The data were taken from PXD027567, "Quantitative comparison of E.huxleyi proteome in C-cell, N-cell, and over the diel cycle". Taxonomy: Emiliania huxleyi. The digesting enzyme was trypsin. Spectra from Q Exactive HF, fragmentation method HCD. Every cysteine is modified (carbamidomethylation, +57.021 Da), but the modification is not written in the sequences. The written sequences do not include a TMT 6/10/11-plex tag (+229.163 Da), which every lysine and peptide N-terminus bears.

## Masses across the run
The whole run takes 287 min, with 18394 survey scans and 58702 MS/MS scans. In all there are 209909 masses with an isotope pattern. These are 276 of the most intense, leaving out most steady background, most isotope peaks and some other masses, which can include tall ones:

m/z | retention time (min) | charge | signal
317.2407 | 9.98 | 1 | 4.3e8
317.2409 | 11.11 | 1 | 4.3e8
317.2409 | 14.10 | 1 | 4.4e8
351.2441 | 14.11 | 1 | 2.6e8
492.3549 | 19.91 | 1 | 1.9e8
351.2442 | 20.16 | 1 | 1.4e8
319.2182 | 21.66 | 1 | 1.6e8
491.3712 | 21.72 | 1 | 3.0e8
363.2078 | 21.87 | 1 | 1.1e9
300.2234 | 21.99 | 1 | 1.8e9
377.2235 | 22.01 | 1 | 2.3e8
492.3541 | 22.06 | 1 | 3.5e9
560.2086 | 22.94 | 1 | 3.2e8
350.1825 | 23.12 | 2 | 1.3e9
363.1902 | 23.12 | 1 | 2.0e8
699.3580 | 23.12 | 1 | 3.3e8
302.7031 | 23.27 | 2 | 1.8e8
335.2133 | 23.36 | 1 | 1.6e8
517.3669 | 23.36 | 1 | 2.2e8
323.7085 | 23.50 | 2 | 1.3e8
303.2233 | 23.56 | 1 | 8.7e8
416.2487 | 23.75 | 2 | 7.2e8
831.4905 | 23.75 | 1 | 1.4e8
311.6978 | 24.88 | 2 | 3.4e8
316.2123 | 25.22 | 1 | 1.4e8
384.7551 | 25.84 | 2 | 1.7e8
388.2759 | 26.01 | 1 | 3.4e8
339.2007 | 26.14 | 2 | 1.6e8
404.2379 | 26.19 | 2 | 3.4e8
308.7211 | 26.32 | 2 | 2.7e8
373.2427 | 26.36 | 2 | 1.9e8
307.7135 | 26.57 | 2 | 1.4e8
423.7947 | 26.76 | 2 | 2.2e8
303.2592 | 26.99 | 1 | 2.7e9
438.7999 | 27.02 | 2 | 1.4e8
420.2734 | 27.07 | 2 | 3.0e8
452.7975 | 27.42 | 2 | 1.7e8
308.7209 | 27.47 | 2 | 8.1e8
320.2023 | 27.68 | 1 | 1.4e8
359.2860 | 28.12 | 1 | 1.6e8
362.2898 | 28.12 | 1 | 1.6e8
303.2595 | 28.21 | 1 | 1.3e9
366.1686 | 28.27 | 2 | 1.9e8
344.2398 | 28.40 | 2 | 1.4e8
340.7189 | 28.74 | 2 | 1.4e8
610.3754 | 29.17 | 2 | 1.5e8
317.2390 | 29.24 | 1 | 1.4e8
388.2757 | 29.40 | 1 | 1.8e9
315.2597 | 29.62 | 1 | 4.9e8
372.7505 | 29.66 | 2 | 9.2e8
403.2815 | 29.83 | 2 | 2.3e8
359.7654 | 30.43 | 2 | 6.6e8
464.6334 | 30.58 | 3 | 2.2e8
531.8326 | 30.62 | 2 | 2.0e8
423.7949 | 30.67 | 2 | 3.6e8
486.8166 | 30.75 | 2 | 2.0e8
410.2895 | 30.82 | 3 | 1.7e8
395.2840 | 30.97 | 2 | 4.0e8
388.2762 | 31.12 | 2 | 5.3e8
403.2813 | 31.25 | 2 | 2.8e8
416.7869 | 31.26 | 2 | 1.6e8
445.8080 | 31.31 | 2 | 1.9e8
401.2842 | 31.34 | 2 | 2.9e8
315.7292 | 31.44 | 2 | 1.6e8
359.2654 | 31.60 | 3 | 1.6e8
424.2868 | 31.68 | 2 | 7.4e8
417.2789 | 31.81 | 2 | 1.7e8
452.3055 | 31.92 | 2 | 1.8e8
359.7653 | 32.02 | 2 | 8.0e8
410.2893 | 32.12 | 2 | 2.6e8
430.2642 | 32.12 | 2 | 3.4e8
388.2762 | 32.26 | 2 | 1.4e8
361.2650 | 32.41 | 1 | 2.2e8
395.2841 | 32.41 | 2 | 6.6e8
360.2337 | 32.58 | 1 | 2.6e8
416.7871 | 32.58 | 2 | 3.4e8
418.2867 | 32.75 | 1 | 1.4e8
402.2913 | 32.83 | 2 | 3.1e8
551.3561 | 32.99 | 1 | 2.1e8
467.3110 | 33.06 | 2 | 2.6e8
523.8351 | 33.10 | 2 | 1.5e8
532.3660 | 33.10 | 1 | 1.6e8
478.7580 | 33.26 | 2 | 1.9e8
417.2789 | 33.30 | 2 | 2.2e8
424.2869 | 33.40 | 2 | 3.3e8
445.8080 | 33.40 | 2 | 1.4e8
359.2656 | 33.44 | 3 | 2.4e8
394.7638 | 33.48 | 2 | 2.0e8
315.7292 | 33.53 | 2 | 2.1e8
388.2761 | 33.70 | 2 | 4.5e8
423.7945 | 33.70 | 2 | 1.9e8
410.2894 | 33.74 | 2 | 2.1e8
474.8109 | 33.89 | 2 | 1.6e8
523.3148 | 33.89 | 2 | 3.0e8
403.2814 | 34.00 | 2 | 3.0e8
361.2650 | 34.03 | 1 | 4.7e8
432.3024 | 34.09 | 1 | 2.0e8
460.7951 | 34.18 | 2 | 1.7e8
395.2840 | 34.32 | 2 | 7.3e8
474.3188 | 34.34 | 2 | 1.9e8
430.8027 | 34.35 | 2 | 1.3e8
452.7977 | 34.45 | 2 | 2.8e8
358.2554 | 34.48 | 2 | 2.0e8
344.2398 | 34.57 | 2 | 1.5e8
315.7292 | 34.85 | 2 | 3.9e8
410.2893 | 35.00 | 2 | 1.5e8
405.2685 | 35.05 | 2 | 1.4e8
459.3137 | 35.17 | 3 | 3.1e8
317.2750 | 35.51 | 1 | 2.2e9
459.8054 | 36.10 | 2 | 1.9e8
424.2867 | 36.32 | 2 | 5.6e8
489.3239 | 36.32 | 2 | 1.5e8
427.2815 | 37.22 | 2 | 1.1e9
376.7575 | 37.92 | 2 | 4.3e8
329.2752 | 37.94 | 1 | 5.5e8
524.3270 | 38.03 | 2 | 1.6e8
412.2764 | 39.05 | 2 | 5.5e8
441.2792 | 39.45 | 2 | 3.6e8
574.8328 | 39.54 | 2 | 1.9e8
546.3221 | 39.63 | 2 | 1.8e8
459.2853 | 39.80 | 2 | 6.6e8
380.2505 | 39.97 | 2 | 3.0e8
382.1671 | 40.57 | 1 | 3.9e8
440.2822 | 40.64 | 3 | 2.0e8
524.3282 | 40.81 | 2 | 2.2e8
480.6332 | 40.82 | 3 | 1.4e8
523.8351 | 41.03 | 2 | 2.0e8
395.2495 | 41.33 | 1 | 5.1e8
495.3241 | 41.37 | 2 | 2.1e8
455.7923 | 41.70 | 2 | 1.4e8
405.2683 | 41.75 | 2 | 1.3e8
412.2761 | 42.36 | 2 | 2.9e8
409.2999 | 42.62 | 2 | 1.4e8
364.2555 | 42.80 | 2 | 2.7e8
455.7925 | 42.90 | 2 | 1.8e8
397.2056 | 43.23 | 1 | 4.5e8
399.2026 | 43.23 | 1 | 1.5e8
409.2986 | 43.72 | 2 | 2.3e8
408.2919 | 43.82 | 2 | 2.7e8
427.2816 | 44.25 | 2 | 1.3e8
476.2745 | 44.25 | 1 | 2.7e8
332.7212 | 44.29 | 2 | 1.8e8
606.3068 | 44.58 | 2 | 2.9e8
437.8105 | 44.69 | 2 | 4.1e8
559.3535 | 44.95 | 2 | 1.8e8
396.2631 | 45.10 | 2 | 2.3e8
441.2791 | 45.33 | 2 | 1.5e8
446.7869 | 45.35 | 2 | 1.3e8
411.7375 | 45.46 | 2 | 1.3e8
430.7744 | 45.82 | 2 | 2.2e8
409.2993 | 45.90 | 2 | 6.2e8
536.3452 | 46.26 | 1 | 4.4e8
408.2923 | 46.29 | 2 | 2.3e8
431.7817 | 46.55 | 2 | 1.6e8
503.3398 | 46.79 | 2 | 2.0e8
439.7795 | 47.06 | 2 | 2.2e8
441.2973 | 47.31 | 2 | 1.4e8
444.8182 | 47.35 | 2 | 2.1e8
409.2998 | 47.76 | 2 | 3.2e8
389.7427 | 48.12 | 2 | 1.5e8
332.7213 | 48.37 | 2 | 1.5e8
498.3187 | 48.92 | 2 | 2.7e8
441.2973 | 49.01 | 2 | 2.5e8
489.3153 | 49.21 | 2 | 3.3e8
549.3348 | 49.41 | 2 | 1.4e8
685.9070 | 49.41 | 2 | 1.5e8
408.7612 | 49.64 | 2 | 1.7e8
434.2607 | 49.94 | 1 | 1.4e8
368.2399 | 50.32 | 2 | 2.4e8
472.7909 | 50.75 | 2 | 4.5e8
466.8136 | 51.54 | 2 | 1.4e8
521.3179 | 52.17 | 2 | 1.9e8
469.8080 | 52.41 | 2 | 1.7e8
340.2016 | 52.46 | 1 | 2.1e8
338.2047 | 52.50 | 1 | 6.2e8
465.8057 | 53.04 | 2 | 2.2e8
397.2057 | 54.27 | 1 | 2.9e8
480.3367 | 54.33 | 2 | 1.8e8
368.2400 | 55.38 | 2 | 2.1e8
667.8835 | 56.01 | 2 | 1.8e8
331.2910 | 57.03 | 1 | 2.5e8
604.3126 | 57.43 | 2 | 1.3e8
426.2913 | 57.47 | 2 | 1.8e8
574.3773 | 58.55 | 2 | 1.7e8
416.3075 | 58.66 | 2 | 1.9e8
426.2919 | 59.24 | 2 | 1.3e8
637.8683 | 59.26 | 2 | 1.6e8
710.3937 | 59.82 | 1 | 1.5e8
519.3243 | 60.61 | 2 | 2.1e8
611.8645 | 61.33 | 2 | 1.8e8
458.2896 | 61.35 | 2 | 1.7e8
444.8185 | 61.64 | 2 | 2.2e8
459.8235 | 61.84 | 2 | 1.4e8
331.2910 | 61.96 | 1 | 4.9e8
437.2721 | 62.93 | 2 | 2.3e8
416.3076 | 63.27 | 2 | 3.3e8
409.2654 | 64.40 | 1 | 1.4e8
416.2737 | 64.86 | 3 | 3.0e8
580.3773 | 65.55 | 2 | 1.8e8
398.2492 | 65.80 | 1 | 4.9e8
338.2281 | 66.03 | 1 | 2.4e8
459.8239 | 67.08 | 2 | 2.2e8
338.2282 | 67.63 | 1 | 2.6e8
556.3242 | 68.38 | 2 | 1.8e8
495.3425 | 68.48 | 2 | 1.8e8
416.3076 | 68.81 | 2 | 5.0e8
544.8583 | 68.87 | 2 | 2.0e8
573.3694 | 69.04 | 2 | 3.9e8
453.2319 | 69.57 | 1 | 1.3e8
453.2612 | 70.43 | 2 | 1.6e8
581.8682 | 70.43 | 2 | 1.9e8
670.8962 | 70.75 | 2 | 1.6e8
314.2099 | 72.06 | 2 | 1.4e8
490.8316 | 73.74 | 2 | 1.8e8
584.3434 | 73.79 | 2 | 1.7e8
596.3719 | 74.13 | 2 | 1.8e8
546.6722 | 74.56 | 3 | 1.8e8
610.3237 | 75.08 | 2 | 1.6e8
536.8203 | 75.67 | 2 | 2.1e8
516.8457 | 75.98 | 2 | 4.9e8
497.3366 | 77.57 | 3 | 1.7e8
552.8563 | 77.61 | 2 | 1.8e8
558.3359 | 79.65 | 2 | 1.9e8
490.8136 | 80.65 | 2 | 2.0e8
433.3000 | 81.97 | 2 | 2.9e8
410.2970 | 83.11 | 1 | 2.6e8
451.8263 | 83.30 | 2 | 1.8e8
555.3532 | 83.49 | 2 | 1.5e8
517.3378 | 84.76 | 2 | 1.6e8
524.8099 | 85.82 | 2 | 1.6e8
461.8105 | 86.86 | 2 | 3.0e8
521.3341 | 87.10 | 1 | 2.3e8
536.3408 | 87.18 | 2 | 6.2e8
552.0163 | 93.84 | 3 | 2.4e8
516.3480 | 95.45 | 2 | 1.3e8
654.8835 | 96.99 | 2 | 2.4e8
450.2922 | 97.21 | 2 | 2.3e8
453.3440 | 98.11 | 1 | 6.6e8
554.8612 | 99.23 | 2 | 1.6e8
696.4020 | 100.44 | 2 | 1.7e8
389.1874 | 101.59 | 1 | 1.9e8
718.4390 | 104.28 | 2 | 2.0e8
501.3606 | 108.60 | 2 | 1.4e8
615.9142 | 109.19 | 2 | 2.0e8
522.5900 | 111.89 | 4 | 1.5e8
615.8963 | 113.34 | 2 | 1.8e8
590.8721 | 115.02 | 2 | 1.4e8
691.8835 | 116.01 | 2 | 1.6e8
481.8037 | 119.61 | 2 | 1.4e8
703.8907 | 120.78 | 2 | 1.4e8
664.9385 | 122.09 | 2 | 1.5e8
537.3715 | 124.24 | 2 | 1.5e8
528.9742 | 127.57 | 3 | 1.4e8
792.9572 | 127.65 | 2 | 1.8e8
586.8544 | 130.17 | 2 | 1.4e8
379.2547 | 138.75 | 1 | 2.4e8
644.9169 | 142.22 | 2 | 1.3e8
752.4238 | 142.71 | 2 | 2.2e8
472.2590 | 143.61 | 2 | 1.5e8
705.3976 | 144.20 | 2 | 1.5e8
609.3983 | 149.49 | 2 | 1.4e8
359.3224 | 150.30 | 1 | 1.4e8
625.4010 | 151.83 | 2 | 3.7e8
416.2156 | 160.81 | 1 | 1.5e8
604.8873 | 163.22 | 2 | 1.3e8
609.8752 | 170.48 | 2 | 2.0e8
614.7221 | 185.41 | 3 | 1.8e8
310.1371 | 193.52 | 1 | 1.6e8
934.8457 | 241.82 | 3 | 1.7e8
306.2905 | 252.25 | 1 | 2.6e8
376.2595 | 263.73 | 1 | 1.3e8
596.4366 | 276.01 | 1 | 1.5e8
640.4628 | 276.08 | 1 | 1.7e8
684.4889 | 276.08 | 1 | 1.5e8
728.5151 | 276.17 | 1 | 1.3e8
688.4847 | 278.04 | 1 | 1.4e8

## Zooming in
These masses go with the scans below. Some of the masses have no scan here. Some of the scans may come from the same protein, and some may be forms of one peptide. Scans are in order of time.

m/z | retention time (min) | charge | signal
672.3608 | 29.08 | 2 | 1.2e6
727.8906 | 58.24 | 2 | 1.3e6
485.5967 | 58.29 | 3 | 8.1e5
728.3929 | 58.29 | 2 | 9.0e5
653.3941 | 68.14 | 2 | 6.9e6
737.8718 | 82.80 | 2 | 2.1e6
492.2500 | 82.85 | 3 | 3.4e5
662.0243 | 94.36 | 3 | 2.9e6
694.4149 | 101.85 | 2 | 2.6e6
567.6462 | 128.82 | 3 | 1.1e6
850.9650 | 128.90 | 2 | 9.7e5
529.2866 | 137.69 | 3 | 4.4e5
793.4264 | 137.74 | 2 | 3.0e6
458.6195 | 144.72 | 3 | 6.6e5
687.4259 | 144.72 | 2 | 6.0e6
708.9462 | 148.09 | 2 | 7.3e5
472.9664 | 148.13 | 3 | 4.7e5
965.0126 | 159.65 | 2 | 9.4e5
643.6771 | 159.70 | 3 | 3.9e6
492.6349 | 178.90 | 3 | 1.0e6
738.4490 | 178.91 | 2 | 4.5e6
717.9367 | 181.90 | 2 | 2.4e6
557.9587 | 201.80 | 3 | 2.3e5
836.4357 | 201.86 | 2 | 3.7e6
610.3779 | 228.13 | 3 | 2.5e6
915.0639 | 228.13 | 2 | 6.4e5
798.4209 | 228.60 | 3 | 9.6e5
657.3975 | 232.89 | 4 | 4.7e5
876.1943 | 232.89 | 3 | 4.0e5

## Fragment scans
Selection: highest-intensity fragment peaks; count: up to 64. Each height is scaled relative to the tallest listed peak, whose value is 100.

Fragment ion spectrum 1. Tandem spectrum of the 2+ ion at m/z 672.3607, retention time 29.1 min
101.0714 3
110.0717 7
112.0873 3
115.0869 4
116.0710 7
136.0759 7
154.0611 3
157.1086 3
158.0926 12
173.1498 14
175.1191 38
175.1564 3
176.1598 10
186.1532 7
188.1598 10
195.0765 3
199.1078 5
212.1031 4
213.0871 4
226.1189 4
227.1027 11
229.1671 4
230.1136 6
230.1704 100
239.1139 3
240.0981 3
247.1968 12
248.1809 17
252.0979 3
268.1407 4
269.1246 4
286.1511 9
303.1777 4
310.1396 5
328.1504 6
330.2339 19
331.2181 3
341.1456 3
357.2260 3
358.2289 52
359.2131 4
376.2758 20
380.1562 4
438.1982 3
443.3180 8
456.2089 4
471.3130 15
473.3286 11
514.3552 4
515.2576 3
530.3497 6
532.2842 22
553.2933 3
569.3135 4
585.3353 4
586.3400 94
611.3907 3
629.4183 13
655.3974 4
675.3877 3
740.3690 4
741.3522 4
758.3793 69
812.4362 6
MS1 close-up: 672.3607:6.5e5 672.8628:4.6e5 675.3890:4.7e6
Possible identities:
1. QLDPETQQR: near certain, 99%
From: Matrin-type domain-containing protein (EHUX00137_LOCUS40022, A0A7S3TKD8)
Fragment annotation: 101.07 Imm-Q, 112.09 Imm-R-NH3, 157.11 y1-H2O, 158.09 y1-NH3, 175.12 y1, 199.11 internal-PE-CO, 212.10 internal-TQ-H2O, 213.09 internal-DP, 227.10 internal-PE, 230.11 internal-TQ, 230.17 whole tag, 286.15 y2-NH3, 303.18 y2, 310.14 internal-PET-H2O, 328.15 internal-PET, 330.23 a1, 358.23 b1, 443.32 a2, 456.21 internal-PETQ, 471.31 b2, 515.26 y4-NH3, 532.28 y4, 569.31 b3-NH3, 586.34 b3, 740.37 y6-H2O, 741.35 y6-NH3, 758.38 y6, 812.44 b5

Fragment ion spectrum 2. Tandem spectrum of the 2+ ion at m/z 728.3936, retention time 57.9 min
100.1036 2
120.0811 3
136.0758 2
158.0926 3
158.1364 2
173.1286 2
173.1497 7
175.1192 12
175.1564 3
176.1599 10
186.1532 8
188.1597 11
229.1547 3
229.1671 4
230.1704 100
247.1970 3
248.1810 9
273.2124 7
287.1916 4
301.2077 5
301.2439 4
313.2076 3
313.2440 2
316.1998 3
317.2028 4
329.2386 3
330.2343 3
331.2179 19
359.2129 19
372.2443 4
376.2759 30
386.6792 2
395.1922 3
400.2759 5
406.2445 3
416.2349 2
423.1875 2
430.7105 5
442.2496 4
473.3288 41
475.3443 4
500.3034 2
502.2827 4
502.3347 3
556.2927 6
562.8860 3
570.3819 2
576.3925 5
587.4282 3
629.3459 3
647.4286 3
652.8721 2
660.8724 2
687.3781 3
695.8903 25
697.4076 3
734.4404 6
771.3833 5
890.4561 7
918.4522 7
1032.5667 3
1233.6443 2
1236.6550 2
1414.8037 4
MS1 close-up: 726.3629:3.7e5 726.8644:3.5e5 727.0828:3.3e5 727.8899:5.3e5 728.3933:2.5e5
Possible identities:
1. EM(ox)NTGGFPK picked at isotope +1: near certain, 98%
From: Peptidase M16 (EMIHUDRAFT_428226, R1BHK1)
Fragment annotation: 120.08 Imm-F, 230.17 whole tag, 331.22 a1, 359.21 b1, 376.28 y1, 442.25 b2-CH4SO, 473.33 y2, 556.29 b3-CH4SO, 695.89 precursor-CH4SO^2, 734.44 y5, 771.38 b6-CH4SO, 918.45 b7-CH4SO, 1032.57 y8-CH4SO

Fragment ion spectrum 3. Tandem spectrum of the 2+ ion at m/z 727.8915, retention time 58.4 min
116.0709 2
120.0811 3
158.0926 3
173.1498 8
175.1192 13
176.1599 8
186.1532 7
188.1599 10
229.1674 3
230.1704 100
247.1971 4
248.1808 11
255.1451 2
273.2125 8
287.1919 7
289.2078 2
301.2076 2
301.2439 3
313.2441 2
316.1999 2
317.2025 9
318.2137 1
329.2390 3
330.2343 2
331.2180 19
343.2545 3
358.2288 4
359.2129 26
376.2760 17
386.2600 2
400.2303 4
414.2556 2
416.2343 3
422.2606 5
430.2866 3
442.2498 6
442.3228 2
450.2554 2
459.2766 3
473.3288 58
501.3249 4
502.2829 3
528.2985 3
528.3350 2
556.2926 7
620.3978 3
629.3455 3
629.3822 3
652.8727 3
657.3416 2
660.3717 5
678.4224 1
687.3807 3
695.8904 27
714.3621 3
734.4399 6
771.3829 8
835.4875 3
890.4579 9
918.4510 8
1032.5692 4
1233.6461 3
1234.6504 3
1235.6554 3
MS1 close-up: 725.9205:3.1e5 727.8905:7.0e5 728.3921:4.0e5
Possible identities:
1. EM(ox)NTGGFPK: near certain, 99%
From: Peptidase M16 (EMIHUDRAFT_428226, R1BHK1)
Fragment annotation: 120.08 Imm-F, 230.17 whole tag, 331.22 a1, 359.21 b1, 376.28 y1, 442.25 b2-CH4SO, 473.33 y2, 556.29 b3-CH4SO, 620.40 y3, 657.34 b4-CH4SO, 695.89 precursor-CH4SO^2, 714.36 b5-CH4SO, 734.44 y5, 771.38 b6-CH4SO, 835.49 y6, 918.45 b7-CH4SO, 1032.57 y8-CH4SO

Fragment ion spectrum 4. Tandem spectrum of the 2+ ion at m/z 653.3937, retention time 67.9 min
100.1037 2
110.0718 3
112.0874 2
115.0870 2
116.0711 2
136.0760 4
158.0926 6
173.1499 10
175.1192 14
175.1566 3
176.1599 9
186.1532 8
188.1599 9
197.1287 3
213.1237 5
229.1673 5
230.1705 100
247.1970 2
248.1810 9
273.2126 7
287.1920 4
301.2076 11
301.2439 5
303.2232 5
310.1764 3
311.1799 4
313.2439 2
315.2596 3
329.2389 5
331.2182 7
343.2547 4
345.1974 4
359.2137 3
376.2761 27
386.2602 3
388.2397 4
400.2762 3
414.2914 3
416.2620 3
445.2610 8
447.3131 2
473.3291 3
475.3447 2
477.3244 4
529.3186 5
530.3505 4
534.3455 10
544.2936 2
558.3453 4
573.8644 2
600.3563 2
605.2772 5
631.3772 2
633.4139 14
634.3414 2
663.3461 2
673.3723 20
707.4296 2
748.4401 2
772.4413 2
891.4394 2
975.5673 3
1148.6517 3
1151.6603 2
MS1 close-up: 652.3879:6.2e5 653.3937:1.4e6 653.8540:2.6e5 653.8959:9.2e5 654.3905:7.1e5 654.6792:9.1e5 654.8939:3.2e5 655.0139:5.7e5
Possible identities:
1. TGGIDVGTK: near certain, 99%
From: Peptidase M16 (EMIHUDRAFT_428226, R1BHK1)
Fragment annotation: 230.17 whole tag, 303.22 a1, 331.22 b1, 376.28 y1, 388.24 b2, 445.26 b3, 477.32 y2, 530.35 a4, 534.35 y3, 558.35 b4, 633.41 y4, 673.37 b5, 748.44 y5, 772.44 b6, 975.57 y8

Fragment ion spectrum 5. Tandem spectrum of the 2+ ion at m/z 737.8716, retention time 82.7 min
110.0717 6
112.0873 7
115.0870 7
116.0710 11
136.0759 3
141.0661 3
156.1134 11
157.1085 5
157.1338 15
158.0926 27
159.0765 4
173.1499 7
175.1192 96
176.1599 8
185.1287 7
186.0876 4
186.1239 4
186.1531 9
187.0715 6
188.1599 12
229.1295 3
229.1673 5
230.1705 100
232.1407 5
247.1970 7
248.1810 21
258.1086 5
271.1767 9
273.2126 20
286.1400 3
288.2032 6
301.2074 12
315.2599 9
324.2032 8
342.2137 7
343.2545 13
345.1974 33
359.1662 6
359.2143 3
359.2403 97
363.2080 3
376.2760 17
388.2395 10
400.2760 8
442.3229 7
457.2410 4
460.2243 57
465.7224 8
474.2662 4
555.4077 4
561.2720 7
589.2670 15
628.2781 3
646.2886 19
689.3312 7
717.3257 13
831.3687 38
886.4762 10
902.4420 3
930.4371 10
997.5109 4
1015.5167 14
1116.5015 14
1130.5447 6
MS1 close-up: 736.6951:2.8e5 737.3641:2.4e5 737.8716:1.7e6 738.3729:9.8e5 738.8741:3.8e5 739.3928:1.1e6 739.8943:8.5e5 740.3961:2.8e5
Possible identities:
1. DDEGANVADALR: near certain, 99%
From: Peptidase M16 (EMIHUDRAFT_428226, R1BHK1)
Fragment annotation: 112.09 Imm-R-NH3, 157.11 y1-H2O, 157.13 internal-AL-CO, 158.09 y1-NH3, 159.08 internal-EG-CO, 175.12 y1, 185.13 internal-AL, 186.09 internal-AN, 187.07 internal-EG, 230.17 whole tag, 258.11 internal-EGA, 271.18 y2-NH3, 286.14 internal-VAD, 288.20 y2, 342.21 y3-NH3, 345.20 b1, 359.24 y3, 457.24 y4-NH3, 460.22 b2, 474.27 y4, 561.27 a3, 589.27 b3, 628.28 b4-H2O, 646.29 b4, 689.33 a5, 717.33 b5, 831.37 b6, 886.48 y9, 902.44 a7, 930.44 b7, 997.51 y10-H2O, 1015.52 y10, 1116.50 b9, 1130.54 y11

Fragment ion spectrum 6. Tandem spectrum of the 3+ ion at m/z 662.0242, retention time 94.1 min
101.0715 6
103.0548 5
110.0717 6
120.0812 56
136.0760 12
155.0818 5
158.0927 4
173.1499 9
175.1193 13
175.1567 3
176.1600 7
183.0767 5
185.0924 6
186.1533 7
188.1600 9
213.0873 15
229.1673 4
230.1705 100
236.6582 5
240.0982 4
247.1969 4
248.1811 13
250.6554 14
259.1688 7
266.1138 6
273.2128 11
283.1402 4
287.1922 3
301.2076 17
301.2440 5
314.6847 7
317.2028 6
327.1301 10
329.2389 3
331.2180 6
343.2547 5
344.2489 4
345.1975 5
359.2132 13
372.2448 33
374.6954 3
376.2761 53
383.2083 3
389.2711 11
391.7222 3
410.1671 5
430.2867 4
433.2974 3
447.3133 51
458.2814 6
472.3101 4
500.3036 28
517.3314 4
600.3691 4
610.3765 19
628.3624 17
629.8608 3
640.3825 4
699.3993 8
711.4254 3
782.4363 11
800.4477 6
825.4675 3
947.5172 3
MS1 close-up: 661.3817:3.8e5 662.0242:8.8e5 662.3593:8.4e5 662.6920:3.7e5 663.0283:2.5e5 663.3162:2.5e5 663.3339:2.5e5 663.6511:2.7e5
Possible identities:
1. AAQQATFPDNTYAK: near certain, 99%
From: Peptidase M16 (EMIHUDRAFT_428226, R1BHK1)
Fragment annotation: 101.07 Imm-Q, 120.08 Imm-F, 136.08 Imm-Y, 185.09 internal-PD-CO, 213.09 internal-PD, 230.17 whole tag, 273.21 a1, 301.21 b1, 327.13 internal-PDN, 344.25 a2, 372.24 b2, 376.28 y1, 430.29 y2-NH3, 447.31 y2, 472.31 a3, 500.30 b3, 600.37 a4, 610.38 y3, 628.36 b4, 699.40 b5, 711.43 y4, 782.44 b6-H2O, 800.45 b6, 825.47 y5, 947.52 b7

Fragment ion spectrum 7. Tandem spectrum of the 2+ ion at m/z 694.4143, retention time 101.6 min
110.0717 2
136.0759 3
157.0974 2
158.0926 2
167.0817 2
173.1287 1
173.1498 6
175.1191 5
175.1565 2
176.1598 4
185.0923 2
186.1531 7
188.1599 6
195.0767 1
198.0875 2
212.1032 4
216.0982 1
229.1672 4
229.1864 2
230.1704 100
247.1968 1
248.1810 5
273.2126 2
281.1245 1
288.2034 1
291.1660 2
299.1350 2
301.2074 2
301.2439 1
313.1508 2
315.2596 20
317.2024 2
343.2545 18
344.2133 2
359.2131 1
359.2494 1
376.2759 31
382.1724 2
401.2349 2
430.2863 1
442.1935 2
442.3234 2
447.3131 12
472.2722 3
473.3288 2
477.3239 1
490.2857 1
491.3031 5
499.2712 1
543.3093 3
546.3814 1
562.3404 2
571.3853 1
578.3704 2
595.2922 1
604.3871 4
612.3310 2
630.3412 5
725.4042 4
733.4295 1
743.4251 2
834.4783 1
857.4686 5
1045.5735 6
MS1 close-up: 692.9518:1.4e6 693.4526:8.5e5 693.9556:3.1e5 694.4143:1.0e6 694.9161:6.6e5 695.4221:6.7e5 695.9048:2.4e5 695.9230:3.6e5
Possible identities:
1. IPNTEIDK: near certain, 99%
From: Matrin-type domain-containing protein (EHUX00137_LOCUS40022, A0A7S3TKD8)
Fragment annotation: 230.17 whole tag, 313.15 internal-PNT, 315.26 a1, 343.25 b1, 359.25 y1-NH3, 376.28 y1, 442.19 internal-PNTE, 491.30 y2, 604.39 y3, 733.43 y4, 834.48 y5, 1045.57 y7
Apparently also in the isolation window: NQASLNPSNTVYDAK (3+, m/z 694.04): 447.31 y2, 472.27 b2, 543.31 b3, 562.34 y3, 630.34 b4, 725.40 y4, 743.43 b5, 857.47 b6

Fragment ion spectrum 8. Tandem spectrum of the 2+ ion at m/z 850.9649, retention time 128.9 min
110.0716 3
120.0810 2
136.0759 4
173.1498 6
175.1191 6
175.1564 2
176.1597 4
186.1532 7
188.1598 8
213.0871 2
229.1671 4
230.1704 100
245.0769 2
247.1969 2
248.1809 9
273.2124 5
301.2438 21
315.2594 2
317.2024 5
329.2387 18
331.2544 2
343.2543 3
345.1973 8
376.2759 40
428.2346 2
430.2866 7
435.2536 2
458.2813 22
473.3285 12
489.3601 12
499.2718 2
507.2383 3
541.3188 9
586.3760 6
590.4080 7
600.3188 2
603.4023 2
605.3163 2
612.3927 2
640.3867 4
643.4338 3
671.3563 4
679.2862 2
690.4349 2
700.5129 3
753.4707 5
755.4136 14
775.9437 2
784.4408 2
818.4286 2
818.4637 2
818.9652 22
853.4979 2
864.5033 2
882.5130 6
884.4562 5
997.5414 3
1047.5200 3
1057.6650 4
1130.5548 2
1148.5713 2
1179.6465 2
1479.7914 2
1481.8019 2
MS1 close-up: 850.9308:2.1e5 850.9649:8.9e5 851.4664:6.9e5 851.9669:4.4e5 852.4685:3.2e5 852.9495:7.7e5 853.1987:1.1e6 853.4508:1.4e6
Possible identities:
1. VEM(ox)VDEYTIK: near certain, 99%
From: Peptidase M16 (EMIHUDRAFT_428226, R1BHK1)
Fragment annotation: 136.08 Imm-Y, 230.17 whole tag, 301.24 a1, 329.24 b1, 376.28 y1, 430.29 a2, 458.28 b2, 489.36 y2, 499.27 y6^2, 541.32 b3-CH4SO, 590.41 y3, 605.32 b3, 640.39 b4-CH4SO, 753.47 y4, 755.41 b5-CH4SO, 818.97 precursor-CH4SO^2, 864.50 y5-H2O, 882.51 y5, 884.46 b6-CH4SO, 997.54 y6, 1047.52 b7-CH4SO, 1148.57 b8-CH4SO, 1179.65 y8-CH4SO

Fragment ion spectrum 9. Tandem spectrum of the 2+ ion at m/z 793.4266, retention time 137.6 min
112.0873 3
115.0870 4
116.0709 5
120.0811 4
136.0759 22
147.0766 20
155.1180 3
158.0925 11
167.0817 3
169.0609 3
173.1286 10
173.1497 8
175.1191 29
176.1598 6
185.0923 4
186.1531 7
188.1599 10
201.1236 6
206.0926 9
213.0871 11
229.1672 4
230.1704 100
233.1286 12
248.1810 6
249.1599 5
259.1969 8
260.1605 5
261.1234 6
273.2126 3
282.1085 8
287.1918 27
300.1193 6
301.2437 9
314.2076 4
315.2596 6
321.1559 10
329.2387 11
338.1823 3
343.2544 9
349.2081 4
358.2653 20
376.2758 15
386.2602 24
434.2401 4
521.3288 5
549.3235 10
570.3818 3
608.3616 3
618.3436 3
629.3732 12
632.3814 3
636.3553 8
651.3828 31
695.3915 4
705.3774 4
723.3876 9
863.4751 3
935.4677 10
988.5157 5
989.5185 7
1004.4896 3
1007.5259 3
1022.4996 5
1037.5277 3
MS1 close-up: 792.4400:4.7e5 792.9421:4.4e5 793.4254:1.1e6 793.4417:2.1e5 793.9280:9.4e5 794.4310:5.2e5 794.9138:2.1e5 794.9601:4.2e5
Possible identities:
1. GVYSSPDSLLYR: near certain, 99%
From: Peptidase M16 (EMIHUDRAFT_428226, R1BHK1)
Fragment annotation: 112.09 Imm-R-NH3, 136.08 Imm-Y, 158.09 y1-NH3, 167.08 internal-SP-H2O, 173.13 internal-SL-CO, 175.12 y1, 185.09 internal-SP, 201.12 internal-SL, 213.09 internal-PD, 230.17 whole tag, 259.20 a1, 282.11 internal-SPD-H2O, 287.19 b1, 300.12 internal-SPD, 314.21 internal-SLL, 321.16 y2-NH3, 338.18 y2, 358.27 a2, 386.26 b2, 434.24 y3-NH3, 521.33 a3, 549.32 b3, 608.36 a4, 618.34 b4-H2O, 636.36 b4, 651.38 y5, 695.39 a5, 705.38 b5-H2O, 723.39 b5, 935.47 b7, 1004.49 b8-H2O, 1022.50 b8, 1037.53 y9

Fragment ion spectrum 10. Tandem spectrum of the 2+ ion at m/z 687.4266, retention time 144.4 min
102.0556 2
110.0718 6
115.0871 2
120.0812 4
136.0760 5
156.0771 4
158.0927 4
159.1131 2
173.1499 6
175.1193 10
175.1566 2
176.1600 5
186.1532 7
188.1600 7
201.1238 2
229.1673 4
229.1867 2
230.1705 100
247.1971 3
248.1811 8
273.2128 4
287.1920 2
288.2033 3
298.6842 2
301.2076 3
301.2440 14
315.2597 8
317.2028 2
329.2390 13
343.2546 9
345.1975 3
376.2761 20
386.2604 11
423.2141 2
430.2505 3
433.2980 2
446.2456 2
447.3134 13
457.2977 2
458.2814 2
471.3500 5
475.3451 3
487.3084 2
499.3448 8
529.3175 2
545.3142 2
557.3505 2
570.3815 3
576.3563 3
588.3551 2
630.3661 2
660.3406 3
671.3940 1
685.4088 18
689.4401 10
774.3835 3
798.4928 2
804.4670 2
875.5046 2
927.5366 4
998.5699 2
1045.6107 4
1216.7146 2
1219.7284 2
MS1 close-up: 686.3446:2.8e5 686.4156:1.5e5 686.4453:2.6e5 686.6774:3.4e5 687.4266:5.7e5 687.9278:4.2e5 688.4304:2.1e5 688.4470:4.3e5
Possible identities:
1. VGLADLEAK: near certain, 99%
From: Peptidase M16 (EMIHUDRAFT_428226, R1BHK1)
Fragment annotation: 102.06 Imm-E, 230.17 whole tag, 301.24 a1, 329.24 b1, 376.28 y1, 386.26 b2, 447.31 y2, 471.35 a3, 499.34 b3, 570.38 b4, 576.36 y3, 685.41 b5, 689.44 y4, 798.49 b6, 804.47 y5, 875.50 y6, 927.54 b7, 998.57 b8, 1045.61 y8

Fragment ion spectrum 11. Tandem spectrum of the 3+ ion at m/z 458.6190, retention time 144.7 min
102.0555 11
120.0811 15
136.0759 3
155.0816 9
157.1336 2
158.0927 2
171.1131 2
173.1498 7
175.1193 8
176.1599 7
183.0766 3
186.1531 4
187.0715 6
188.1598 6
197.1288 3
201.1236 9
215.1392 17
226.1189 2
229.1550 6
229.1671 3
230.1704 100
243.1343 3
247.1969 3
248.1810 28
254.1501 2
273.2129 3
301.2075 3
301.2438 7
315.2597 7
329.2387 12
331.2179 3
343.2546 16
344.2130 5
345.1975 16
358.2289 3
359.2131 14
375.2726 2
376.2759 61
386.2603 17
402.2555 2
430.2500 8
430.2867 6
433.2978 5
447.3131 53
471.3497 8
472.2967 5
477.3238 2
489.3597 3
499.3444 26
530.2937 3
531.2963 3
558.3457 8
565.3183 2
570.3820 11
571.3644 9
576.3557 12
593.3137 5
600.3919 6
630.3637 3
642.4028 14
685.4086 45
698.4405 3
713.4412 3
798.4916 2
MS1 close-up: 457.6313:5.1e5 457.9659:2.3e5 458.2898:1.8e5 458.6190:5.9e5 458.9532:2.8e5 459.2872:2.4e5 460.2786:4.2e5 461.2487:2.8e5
The same neutral mass as scan 10, at another charge and at about the same time. The peaks in common include scan 10's b2, b3, b4, b5, b6, y1, y2 and y3.
Possible identities:
1. VGLADLEAK: near certain, 99%
From: Peptidase M16 (EMIHUDRAFT_428226, R1BHK1)
Fragment annotation: 102.06 Imm-E, 230.17 whole tag, 301.24 a1, 329.24 b1, 376.28 y1, 386.26 b2, 430.29 y2-NH3, 447.31 y2, 471.35 a3, 499.34 b3, 558.35 y3-H2O, 570.38 b4, 576.36 y3, 685.41 b5, 798.49 b6

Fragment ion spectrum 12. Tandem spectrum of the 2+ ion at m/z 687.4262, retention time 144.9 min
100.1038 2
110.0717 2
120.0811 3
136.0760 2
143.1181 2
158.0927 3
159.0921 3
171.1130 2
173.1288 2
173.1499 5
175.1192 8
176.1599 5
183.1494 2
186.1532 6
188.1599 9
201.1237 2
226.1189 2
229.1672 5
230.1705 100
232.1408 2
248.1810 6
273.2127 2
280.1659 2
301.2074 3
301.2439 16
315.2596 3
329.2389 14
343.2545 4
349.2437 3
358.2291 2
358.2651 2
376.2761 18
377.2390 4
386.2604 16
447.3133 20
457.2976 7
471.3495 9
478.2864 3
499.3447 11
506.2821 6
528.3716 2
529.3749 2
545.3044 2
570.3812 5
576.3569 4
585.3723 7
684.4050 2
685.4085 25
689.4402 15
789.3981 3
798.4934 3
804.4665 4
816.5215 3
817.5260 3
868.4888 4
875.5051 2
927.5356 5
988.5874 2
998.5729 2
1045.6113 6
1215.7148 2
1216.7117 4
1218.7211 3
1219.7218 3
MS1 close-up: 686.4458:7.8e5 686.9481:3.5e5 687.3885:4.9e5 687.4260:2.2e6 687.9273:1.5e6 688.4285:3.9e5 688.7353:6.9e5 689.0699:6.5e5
Same precursor as scan 10. The peaks in common include that scan's b8, y1, y2, y3, y4, y5, y6 and y8.
Possible identities:
1. VGLADLEAK: near certain, 99%
From: Peptidase M16 (EMIHUDRAFT_428226, R1BHK1)
Fragment annotation: 143.12 internal-GL-CO, 171.11 internal-GL, 230.17 whole tag, 301.24 a1, 329.24 b1, 358.27 a2, 376.28 y1, 386.26 b2, 447.31 y2, 471.35 a3, 499.34 b3, 570.38 b4, 576.36 y3, 685.41 b5, 689.44 y4, 798.49 b6, 804.47 y5, 875.51 y6, 927.54 b7, 988.59 y7, 998.57 b8, 1045.61 y8

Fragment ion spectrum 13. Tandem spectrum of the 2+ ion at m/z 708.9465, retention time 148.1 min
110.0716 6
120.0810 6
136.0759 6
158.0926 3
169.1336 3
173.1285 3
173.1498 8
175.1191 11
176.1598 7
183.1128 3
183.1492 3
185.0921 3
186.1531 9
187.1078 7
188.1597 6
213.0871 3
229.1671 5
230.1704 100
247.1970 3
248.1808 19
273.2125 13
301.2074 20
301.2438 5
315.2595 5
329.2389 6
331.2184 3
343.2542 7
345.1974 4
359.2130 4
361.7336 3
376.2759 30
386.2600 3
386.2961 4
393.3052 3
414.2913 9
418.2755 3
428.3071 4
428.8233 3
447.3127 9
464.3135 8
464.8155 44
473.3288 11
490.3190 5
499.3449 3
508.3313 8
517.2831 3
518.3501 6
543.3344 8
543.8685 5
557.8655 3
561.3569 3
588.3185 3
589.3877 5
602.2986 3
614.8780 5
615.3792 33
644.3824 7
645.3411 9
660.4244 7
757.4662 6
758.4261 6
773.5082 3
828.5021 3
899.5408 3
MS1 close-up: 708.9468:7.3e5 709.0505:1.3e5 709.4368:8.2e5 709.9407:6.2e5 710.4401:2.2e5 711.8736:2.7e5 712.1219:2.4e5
Possible identities:
1. ALETLAAAAK: near certain, 99%
From: Peptidase M16 (EMIHUDRAFT_428226, R1BHK1)
Fragment annotation: 230.17 whole tag, 273.21 a1, 301.21 b1, 376.28 y1, 386.30 a2, 414.29 b2, 447.31 y2, 518.35 y3, 543.33 b3, 589.39 y4, 644.38 b4, 660.42 y5, 757.47 b5, 773.51 y6, 828.50 b6, 899.54 b7

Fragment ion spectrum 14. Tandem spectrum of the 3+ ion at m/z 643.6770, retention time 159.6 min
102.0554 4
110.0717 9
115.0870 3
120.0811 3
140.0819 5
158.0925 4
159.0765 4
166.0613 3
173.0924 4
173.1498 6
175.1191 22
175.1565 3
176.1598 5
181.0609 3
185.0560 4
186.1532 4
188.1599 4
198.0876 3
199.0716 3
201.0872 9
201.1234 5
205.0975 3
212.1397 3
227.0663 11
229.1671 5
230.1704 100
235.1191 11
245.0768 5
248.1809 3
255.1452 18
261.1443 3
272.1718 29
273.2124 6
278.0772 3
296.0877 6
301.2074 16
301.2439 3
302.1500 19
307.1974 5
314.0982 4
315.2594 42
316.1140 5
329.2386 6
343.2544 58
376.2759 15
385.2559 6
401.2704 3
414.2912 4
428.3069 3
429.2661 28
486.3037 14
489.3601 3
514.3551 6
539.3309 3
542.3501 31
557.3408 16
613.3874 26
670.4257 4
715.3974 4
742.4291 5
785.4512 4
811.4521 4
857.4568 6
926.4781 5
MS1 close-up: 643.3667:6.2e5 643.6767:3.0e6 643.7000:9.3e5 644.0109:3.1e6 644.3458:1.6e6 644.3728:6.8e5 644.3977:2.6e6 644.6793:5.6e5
Possible identities:
1. AQLAEDSAEDLATIPR: near certain, 99%
From: Peptidase M16 (EMIHUDRAFT_428226, R1BHK1)
Fragment annotation: 102.06 Imm-E, 158.09 y1-NH3, 175.12 y1, 230.17 whole tag, 255.15 y2-NH3, 272.17 y2, 273.21 a1, 301.21 b1, 316.11 internal-AED, 385.26 y3, 401.27 a2, 429.27 b2, 486.30 y4, 514.36 a3, 539.33 y5-H2O, 542.35 b3, 557.34 y5, 613.39 b4, 670.43 y6, 742.43 b5, 785.45 y7, 857.46 b6, 926.48 b7-H2O

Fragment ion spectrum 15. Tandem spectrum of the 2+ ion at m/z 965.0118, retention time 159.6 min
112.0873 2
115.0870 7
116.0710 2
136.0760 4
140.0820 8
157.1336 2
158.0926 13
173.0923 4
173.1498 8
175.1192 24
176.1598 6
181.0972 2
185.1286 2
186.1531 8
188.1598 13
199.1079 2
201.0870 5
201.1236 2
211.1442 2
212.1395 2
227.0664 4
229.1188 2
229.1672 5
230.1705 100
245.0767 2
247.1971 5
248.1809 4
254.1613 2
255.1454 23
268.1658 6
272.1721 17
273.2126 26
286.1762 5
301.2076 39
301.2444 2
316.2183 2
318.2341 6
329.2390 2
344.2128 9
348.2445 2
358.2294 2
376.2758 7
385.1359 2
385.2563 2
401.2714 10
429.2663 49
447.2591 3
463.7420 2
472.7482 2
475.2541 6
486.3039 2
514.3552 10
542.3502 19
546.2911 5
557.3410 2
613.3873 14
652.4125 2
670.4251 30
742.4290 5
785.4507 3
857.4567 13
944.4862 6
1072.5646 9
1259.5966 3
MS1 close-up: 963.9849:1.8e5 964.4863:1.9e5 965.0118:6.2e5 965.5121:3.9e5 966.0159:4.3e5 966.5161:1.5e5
The same neutral mass as scan 14, in a different charge state and at about the same time. The peaks in common include that scan's b6, y1, y2, y3, y4, y5, y6 and y7.
Possible identities:
1. AQLAEDSAEDLATIPR: near certain, 99%
From: Peptidase M16 (EMIHUDRAFT_428226, R1BHK1)
Fragment annotation: 112.09 Imm-R-NH3, 157.13 internal-LA-CO, 158.09 y1-NH3, 173.09 internal-AT, 175.12 y1, 185.13 internal-LA, 201.09 internal-AE, 201.12 internal-DL-CO, 211.14 internal-IP, 227.07 internal-ED-H2O, 229.12 internal-DL, 230.17 whole tag, 245.08 internal-ED, 254.16 y2-H2O, 255.15 y2-NH3, 268.17 internal-LAT-H2O, 272.17 y2, 273.21 a1, 286.18 internal-LAT, 301.21 b1, 385.26 y3, 401.27 a2, 429.27 b2, 486.30 y4, 514.36 a3, 542.35 b3, 557.34 y5, 613.39 b4, 652.41 y6-H2O, 670.43 y6, 742.43 b5, 785.45 y7, 857.46 b6, 944.49 b7, 1072.56 y10, 1259.60 b10

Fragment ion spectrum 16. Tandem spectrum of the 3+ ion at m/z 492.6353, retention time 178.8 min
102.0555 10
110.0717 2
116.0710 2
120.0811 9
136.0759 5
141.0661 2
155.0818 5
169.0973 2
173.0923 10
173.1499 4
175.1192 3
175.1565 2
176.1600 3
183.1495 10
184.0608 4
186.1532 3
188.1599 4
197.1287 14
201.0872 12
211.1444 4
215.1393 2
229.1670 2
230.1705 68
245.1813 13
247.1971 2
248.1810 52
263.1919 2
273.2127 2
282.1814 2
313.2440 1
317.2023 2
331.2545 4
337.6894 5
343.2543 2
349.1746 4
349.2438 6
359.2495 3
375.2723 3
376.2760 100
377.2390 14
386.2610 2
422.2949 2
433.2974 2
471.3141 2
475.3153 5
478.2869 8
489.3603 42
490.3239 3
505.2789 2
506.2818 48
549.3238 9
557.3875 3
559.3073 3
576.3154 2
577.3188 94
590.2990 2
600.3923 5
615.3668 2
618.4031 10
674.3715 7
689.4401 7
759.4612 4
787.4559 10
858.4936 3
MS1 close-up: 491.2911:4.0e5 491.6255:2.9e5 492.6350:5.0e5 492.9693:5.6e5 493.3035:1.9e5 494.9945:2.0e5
Possible identities:
1. FEAPLAELK: near certain, 99%
From: Peptidase M16 (EMIHUDRAFT_428226, R1BHK1)
Fragment annotation: 102.06 Imm-E, 120.08 Imm-F, 169.10 internal-AP, 173.09 internal-EA-CO, 183.15 internal-PL-CO, 201.09 internal-EA, 211.14 internal-PL, 230.17 whole tag, 245.18 y2^2, 282.18 internal-APL, 349.24 a1, 359.25 y1-NH3, 376.28 y1, 377.24 b1, 478.29 a2, 489.36 y2, 506.28 b2, 549.32 a3, 559.31 b3-H2O, 577.32 b3, 600.39 y3-H2O, 618.40 y3, 674.37 b4, 689.44 y4, 759.46 a5, 787.46 b5, 858.49 b6

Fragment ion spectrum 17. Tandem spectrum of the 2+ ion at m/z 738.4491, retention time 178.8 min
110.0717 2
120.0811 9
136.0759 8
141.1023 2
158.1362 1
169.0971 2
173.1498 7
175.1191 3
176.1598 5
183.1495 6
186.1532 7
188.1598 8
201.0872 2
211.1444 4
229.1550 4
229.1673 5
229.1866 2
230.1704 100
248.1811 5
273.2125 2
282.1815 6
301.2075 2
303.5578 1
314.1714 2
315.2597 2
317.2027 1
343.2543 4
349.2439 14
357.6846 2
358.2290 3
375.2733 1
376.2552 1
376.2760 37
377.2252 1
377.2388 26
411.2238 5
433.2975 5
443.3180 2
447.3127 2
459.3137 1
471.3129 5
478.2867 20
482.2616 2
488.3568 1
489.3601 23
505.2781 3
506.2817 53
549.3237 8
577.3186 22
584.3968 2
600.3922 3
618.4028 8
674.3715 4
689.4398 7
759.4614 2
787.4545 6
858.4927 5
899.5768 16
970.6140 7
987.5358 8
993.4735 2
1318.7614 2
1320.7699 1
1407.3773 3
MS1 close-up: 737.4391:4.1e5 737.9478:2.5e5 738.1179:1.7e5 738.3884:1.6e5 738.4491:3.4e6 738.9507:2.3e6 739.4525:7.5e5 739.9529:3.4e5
Same neutral mass as scan 16, at another charge and at about the same time. The peaks in common include that scan's b3, b4, b5, b6, y1, y2, y3 and y4.
Possible identities:
1. FEAPLAELK: near certain, 99%
From: Peptidase M16 (EMIHUDRAFT_428226, R1BHK1)
Fragment annotation: 120.08 Imm-F, 141.10 internal-AP-CO, 169.10 internal-AP, 183.15 internal-PL-CO, 201.09 internal-EA, 211.14 internal-PL, 230.17 whole tag, 282.18 internal-APL, 314.17 internal-LAE, 349.24 a1, 376.28 y1, 377.24 b1, 411.22 internal-EAPL, 478.29 a2, 489.36 y2, 506.28 b2, 549.32 a3, 577.32 b3, 600.39 y3-H2O, 618.40 y3, 674.37 b4, 689.44 y4, 759.46 a5, 787.45 b5, 858.49 b6, 899.58 y6, 970.61 y7, 987.54 b7

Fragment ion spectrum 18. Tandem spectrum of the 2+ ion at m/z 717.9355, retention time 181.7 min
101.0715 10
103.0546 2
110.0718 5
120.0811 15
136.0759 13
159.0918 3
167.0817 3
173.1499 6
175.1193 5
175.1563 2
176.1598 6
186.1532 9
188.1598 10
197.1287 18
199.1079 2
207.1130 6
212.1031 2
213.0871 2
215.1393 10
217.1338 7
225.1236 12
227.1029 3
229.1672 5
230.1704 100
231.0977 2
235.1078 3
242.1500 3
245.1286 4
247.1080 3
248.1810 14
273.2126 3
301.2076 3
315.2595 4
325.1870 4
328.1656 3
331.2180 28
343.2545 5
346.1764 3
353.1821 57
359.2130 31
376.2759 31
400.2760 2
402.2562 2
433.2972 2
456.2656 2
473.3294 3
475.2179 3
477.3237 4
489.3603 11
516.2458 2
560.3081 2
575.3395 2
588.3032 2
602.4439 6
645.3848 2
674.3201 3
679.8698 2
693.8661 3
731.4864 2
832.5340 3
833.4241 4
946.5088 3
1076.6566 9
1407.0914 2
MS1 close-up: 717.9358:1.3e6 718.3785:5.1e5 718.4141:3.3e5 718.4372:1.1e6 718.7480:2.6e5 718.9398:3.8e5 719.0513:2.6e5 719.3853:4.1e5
Possible identities:
1. EPFTELLK: near certain, 99%
From: Peptidase M16 (EMIHUDRAFT_428226, R1BHK1)
Fragment annotation: 120.08 Imm-F, 230.17 whole tag, 328.17 internal-PFT-H2O, 331.22 a1, 346.18 internal-PFT, 359.21 b1, 376.28 y1, 456.27 b2, 475.22 internal-PFTE, 489.36 y2, 575.34 a3, 588.30 internal-PFTEL, 602.44 y3, 731.49 y4, 832.53 y5, 833.42 b5, 946.51 b6, 1076.66 y7

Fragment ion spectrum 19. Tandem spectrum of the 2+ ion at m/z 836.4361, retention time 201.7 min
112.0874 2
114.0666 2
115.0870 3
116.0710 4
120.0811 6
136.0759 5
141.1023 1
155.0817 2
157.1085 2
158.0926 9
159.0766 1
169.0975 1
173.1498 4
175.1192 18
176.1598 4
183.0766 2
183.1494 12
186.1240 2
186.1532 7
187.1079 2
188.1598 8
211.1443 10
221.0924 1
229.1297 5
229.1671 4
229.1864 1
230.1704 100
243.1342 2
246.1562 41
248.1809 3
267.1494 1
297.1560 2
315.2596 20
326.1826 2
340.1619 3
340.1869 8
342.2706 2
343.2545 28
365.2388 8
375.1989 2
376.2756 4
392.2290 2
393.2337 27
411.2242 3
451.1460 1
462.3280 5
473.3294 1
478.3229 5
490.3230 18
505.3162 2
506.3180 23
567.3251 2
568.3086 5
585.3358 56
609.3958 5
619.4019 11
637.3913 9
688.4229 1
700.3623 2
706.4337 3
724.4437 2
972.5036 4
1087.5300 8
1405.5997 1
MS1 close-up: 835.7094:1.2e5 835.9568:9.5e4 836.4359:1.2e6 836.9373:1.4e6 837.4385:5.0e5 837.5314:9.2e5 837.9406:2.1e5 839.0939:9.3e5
Possible identities:
1. IFFYGDDPLEAR: near certain, 99%
From: Peptidase M16 (EMIHUDRAFT_428226, R1BHK1)
Fragment annotation: 112.09 Imm-R-NH3, 120.08 Imm-F, 136.08 Imm-Y, 157.11 y1-H2O, 158.09 y1-NH3, 175.12 y1, 183.15 internal-PL-CO, 211.14 internal-PL, 221.09 internal-YG, 229.13 y2-NH3, 230.17 whole tag, 243.13 internal-LE, 246.16 y2, 315.26 a1, 340.19 internal-PLE, 343.25 b1, 375.20 y3, 411.22 internal-PLEA, 451.15 internal-YGDD, 462.33 a2, 490.32 b2, 567.33 y5-H2O, 568.31 y5-NH3, 585.34 y5, 609.40 a3, 637.39 b3, 700.36 y6, 972.50 b6, 1087.53 b7

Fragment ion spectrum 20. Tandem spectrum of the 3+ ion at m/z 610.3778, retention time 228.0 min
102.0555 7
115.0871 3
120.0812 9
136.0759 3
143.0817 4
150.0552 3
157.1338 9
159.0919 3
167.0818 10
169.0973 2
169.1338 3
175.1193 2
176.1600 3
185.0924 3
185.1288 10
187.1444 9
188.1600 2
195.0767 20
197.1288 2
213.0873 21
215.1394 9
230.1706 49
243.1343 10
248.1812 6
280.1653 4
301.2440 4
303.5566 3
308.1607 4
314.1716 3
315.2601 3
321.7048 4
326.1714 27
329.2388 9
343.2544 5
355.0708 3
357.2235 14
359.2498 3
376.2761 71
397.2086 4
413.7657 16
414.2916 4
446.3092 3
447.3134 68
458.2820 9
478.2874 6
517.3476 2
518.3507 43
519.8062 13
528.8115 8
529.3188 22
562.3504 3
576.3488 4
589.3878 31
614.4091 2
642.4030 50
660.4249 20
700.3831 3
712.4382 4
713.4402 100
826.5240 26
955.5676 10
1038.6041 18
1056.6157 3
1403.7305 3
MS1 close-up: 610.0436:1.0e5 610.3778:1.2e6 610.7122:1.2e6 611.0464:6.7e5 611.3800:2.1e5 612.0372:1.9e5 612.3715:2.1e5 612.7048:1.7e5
Compared with scan 13, the neutral mass is about 412.23 Da heavier. Shared peaks include scan 13's y1, y2, y3, y4 and y5. Shifted by that mass: scan 13's b1 to 713.44 (b5 here), b2 to 826.52 (b6 here), b3 to 955.57 (b7 here), b4 to 1056.62 (b8 here).
Possible identities:
1. VEALALETLAAAAK: near certain, 99%
From: Peptidase M16 (EMIHUDRAFT_428226, R1BHK1)
Fragment annotation: 102.06 Imm-E, 115.09 internal-AA-CO, 143.08 internal-AA, 157.13 internal-AL-CO, 185.13 internal-AL, 187.14 internal-TL-CO, 197.13 internal-TL-H2O, 215.14 internal-TL, 230.17 whole tag, 243.13 internal-LE, 301.24 a1, 314.17 internal-EAL, 329.24 b1, 359.25 y1-NH3, 376.28 y1, 447.31 y2, 458.28 b2, 518.35 y3, 529.32 b3, 589.39 y4, 614.41 a4, 642.40 b4, 660.42 y5, 713.44 b5, 826.52 b6, 955.57 b7, 1038.60 b8-H2O, 1056.62 b8

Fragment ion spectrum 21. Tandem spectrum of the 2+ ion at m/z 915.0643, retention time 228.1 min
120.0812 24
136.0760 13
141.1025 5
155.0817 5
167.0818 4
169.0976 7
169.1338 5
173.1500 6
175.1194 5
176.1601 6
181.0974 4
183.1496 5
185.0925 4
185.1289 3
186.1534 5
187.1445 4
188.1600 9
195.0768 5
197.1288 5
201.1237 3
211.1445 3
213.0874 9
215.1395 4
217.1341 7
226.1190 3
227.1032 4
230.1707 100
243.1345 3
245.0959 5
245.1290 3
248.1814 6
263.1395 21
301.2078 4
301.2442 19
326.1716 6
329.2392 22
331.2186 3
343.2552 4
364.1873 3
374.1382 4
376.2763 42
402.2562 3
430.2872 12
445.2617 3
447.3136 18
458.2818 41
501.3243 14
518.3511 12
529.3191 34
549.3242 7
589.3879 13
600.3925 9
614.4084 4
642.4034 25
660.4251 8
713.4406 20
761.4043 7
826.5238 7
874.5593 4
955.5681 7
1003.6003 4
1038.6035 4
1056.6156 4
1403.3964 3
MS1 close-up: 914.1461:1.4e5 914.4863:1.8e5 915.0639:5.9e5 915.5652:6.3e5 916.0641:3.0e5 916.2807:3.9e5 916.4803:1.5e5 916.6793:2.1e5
The same neutral mass as scan 20, in a different charge state and at about the same time. Recurring here: that scan's b6, b7, b8, y1, y2, y3, y4 and y5.
Possible identities:
1. VEALALETLAAAAK: near certain, 99%
From: Peptidase M16 (EMIHUDRAFT_428226, R1BHK1)
Fragment annotation: 185.13 internal-AL, 187.14 internal-TL-CO, 197.13 internal-TL-H2O, 215.14 internal-TL, 230.17 whole tag, 243.13 internal-LE, 301.24 a1, 329.24 b1, 376.28 y1, 430.29 a2, 447.31 y2, 458.28 b2, 501.32 a3, 518.35 y3, 529.32 b3, 589.39 y4, 614.41 a4, 642.40 b4, 660.43 y5, 713.44 b5, 826.52 b6, 874.56 y7, 955.57 b7, 1003.60 y8, 1038.60 b8-H2O, 1056.62 b8

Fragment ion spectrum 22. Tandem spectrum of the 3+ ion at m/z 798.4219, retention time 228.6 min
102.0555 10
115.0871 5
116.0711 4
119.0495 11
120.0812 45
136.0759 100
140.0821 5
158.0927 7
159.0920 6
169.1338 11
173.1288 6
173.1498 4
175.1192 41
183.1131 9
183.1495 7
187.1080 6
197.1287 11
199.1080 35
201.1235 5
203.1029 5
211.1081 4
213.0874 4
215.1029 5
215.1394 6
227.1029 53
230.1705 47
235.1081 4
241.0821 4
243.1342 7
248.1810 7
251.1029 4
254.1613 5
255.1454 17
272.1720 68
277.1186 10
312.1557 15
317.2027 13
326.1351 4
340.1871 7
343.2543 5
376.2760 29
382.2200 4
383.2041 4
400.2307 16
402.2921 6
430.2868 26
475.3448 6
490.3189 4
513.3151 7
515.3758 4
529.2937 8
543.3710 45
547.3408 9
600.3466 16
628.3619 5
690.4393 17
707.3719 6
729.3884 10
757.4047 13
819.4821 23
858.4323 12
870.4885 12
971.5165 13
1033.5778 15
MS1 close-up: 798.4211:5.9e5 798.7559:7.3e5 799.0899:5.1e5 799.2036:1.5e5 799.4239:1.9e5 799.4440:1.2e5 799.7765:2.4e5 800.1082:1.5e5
Possible identities:
1. SLLFEVDYPEIEESLQPR: near certain, 99%
From: Matrin-type domain-containing protein (EHUX00137_LOCUS40022, A0A7S3TKD8)
Fragment annotation: 102.06 Imm-E, 120.08 Imm-F, 136.08 Imm-Y, 158.09 y1-NH3, 173.13 internal-SL-CO, 175.12 y1, 183.11 internal-SL-H2O, 187.11 internal-VD-CO, 199.11 internal-PE-CO, 201.12 internal-SL, 215.10 internal-VD, 215.14 internal-EI-CO, 227.10 internal-PE, 230.17 whole tag, 243.13 internal-EI, 254.16 y2-H2O, 255.15 y2-NH3, 272.17 y2, 277.12 internal-FE, 317.20 b1, 340.19 internal-PEI, 382.22 y3-H2O, 383.20 y3-NH3, 400.23 y3, 402.29 a2, 430.29 b2, 513.32 y4, 515.38 a3, 543.37 b3, 600.35 y5, 690.44 b4, 729.39 y6, 819.48 b5, 858.43 y7, 971.52 y8, 1033.58 b7

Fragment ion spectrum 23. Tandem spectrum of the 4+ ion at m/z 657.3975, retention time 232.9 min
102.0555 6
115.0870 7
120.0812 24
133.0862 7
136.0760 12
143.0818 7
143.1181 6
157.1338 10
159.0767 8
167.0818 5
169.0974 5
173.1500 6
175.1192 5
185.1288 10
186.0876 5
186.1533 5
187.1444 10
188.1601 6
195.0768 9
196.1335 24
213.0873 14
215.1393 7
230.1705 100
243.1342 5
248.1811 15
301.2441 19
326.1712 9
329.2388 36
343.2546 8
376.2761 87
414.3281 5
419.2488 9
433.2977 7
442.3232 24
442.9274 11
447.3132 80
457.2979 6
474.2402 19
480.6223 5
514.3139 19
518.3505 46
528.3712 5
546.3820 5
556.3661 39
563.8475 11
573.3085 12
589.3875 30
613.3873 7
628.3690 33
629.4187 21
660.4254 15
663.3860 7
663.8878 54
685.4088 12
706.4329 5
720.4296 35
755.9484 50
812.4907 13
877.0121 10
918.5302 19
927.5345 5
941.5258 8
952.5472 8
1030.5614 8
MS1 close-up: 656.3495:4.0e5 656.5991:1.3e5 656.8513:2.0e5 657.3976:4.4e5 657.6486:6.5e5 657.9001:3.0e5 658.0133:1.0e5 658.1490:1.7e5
Against scan 21, the neutral mass is about 797.45 Da heavier. The peaks in common include that scan's y1, y2, y3, y4 and y5.
Possible identities:
1. EDVPKVEALALETLAAAAK: near certain, 99%
From: Peptidase M16 (EMIHUDRAFT_428226, R1BHK1)
Fragment annotation: 102.06 Imm-E, 115.09 internal-AA-CO, 143.08 internal-AA, 157.13 internal-AL-CO, 185.13 internal-AL, 187.14 internal-TL-CO, 215.14 internal-TL, 230.17 whole tag, 243.13 internal-LE, 376.28 y1, 447.31 y2, 474.24 b2, 514.31 b5^2, 518.35 y3, 563.85 b6^2, 573.31 b3, 589.39 y4, 628.37 b7^2, 660.43 y5, 663.89 b8^2, 720.43 b9^2, 755.95 b10^2, 812.49 b11^2, 877.01 b12^2, 918.53 b13-H2O^2, 927.53 b13^2

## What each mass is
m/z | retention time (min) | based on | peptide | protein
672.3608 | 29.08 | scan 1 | QLDPETQQR | Matrin-type domain-containing protein (A0A7S3TKD8)
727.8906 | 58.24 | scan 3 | EM(ox)NTGGFPK | Peptidase M16 (R1BHK1)
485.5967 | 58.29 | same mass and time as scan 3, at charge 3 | EM(ox)NTGGFPK | Peptidase M16 (R1BHK1)
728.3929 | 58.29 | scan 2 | EM(ox)NTGGFPK picked at isotope +1 | Peptidase M16 (R1BHK1)
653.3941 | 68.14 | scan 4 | TGGIDVGTK | Peptidase M16 (R1BHK1)
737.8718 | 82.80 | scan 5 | DDEGANVADALR | Peptidase M16 (R1BHK1)
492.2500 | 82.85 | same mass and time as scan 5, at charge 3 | DDEGANVADALR | Peptidase M16 (R1BHK1)
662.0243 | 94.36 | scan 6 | AAQQATFPDNTYAK | Peptidase M16 (R1BHK1)
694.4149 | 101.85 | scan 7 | IPNTEIDK | Matrin-type domain-containing protein (A0A7S3TKD8)
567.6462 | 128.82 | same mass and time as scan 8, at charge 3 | VEM(ox)VDEYTIK | Peptidase M16 (R1BHK1)
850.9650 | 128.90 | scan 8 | VEM(ox)VDEYTIK | Peptidase M16 (R1BHK1)
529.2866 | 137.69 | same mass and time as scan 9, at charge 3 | GVYSSPDSLLYR | Peptidase M16 (R1BHK1)
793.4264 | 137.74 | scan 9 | GVYSSPDSLLYR | Peptidase M16 (R1BHK1)
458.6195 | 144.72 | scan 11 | VGLADLEAK | Peptidase M16 (R1BHK1)
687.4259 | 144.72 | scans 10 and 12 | VGLADLEAK | Peptidase M16 (R1BHK1)
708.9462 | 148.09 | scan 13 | ALETLAAAAK | Peptidase M16 (R1BHK1)
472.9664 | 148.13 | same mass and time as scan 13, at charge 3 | ALETLAAAAK | Peptidase M16 (R1BHK1)
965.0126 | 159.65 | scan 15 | AQLAEDSAEDLATIPR | Peptidase M16 (R1BHK1)
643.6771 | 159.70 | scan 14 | AQLAEDSAEDLATIPR | Peptidase M16 (R1BHK1)
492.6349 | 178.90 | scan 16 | FEAPLAELK | Peptidase M16 (R1BHK1)
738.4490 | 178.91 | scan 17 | FEAPLAELK | Peptidase M16 (R1BHK1)
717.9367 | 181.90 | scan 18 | EPFTELLK | Peptidase M16 (R1BHK1)
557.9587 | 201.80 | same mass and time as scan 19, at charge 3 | IFFYGDDPLEAR | Peptidase M16 (R1BHK1)
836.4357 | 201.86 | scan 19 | IFFYGDDPLEAR | Peptidase M16 (R1BHK1)
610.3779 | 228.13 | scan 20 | VEALALETLAAAAK | Peptidase M16 (R1BHK1)
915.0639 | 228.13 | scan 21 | VEALALETLAAAAK | Peptidase M16 (R1BHK1)
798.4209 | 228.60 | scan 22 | SLLFEVDYPEIEESLQPR | Matrin-type domain-containing protein (A0A7S3TKD8)
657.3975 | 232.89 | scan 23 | EDVPKVEALALETLAAAAK | Peptidase M16 (R1BHK1)
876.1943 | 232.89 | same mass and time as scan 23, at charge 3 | EDVPKVEALALETLAAAAK | Peptidase M16 (R1BHK1)

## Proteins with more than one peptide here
- Scans 1, 7 and 22: 3 peptides of Matrin-type domain-containing protein (EHUX00137_LOCUS40022, A0A7S3TKD8). These scans cover residues 127-153 and 188-195 of its 241 residues.
- Scans 2, 3, 4, 5, 6, 8, 9, 10, 11, 12, 13, 14, 15, 16, 17, 18, 19, 20, 21 and 23: 14 peptides of Peptidase M16 (EMIHUDRAFT_428226, R1BHK1). These scans cover residues 74-83, 141-148, 230-255, 287-298, 415-433, 456-464, 480-500, 572-596 and 657-665 of its 1043 residues.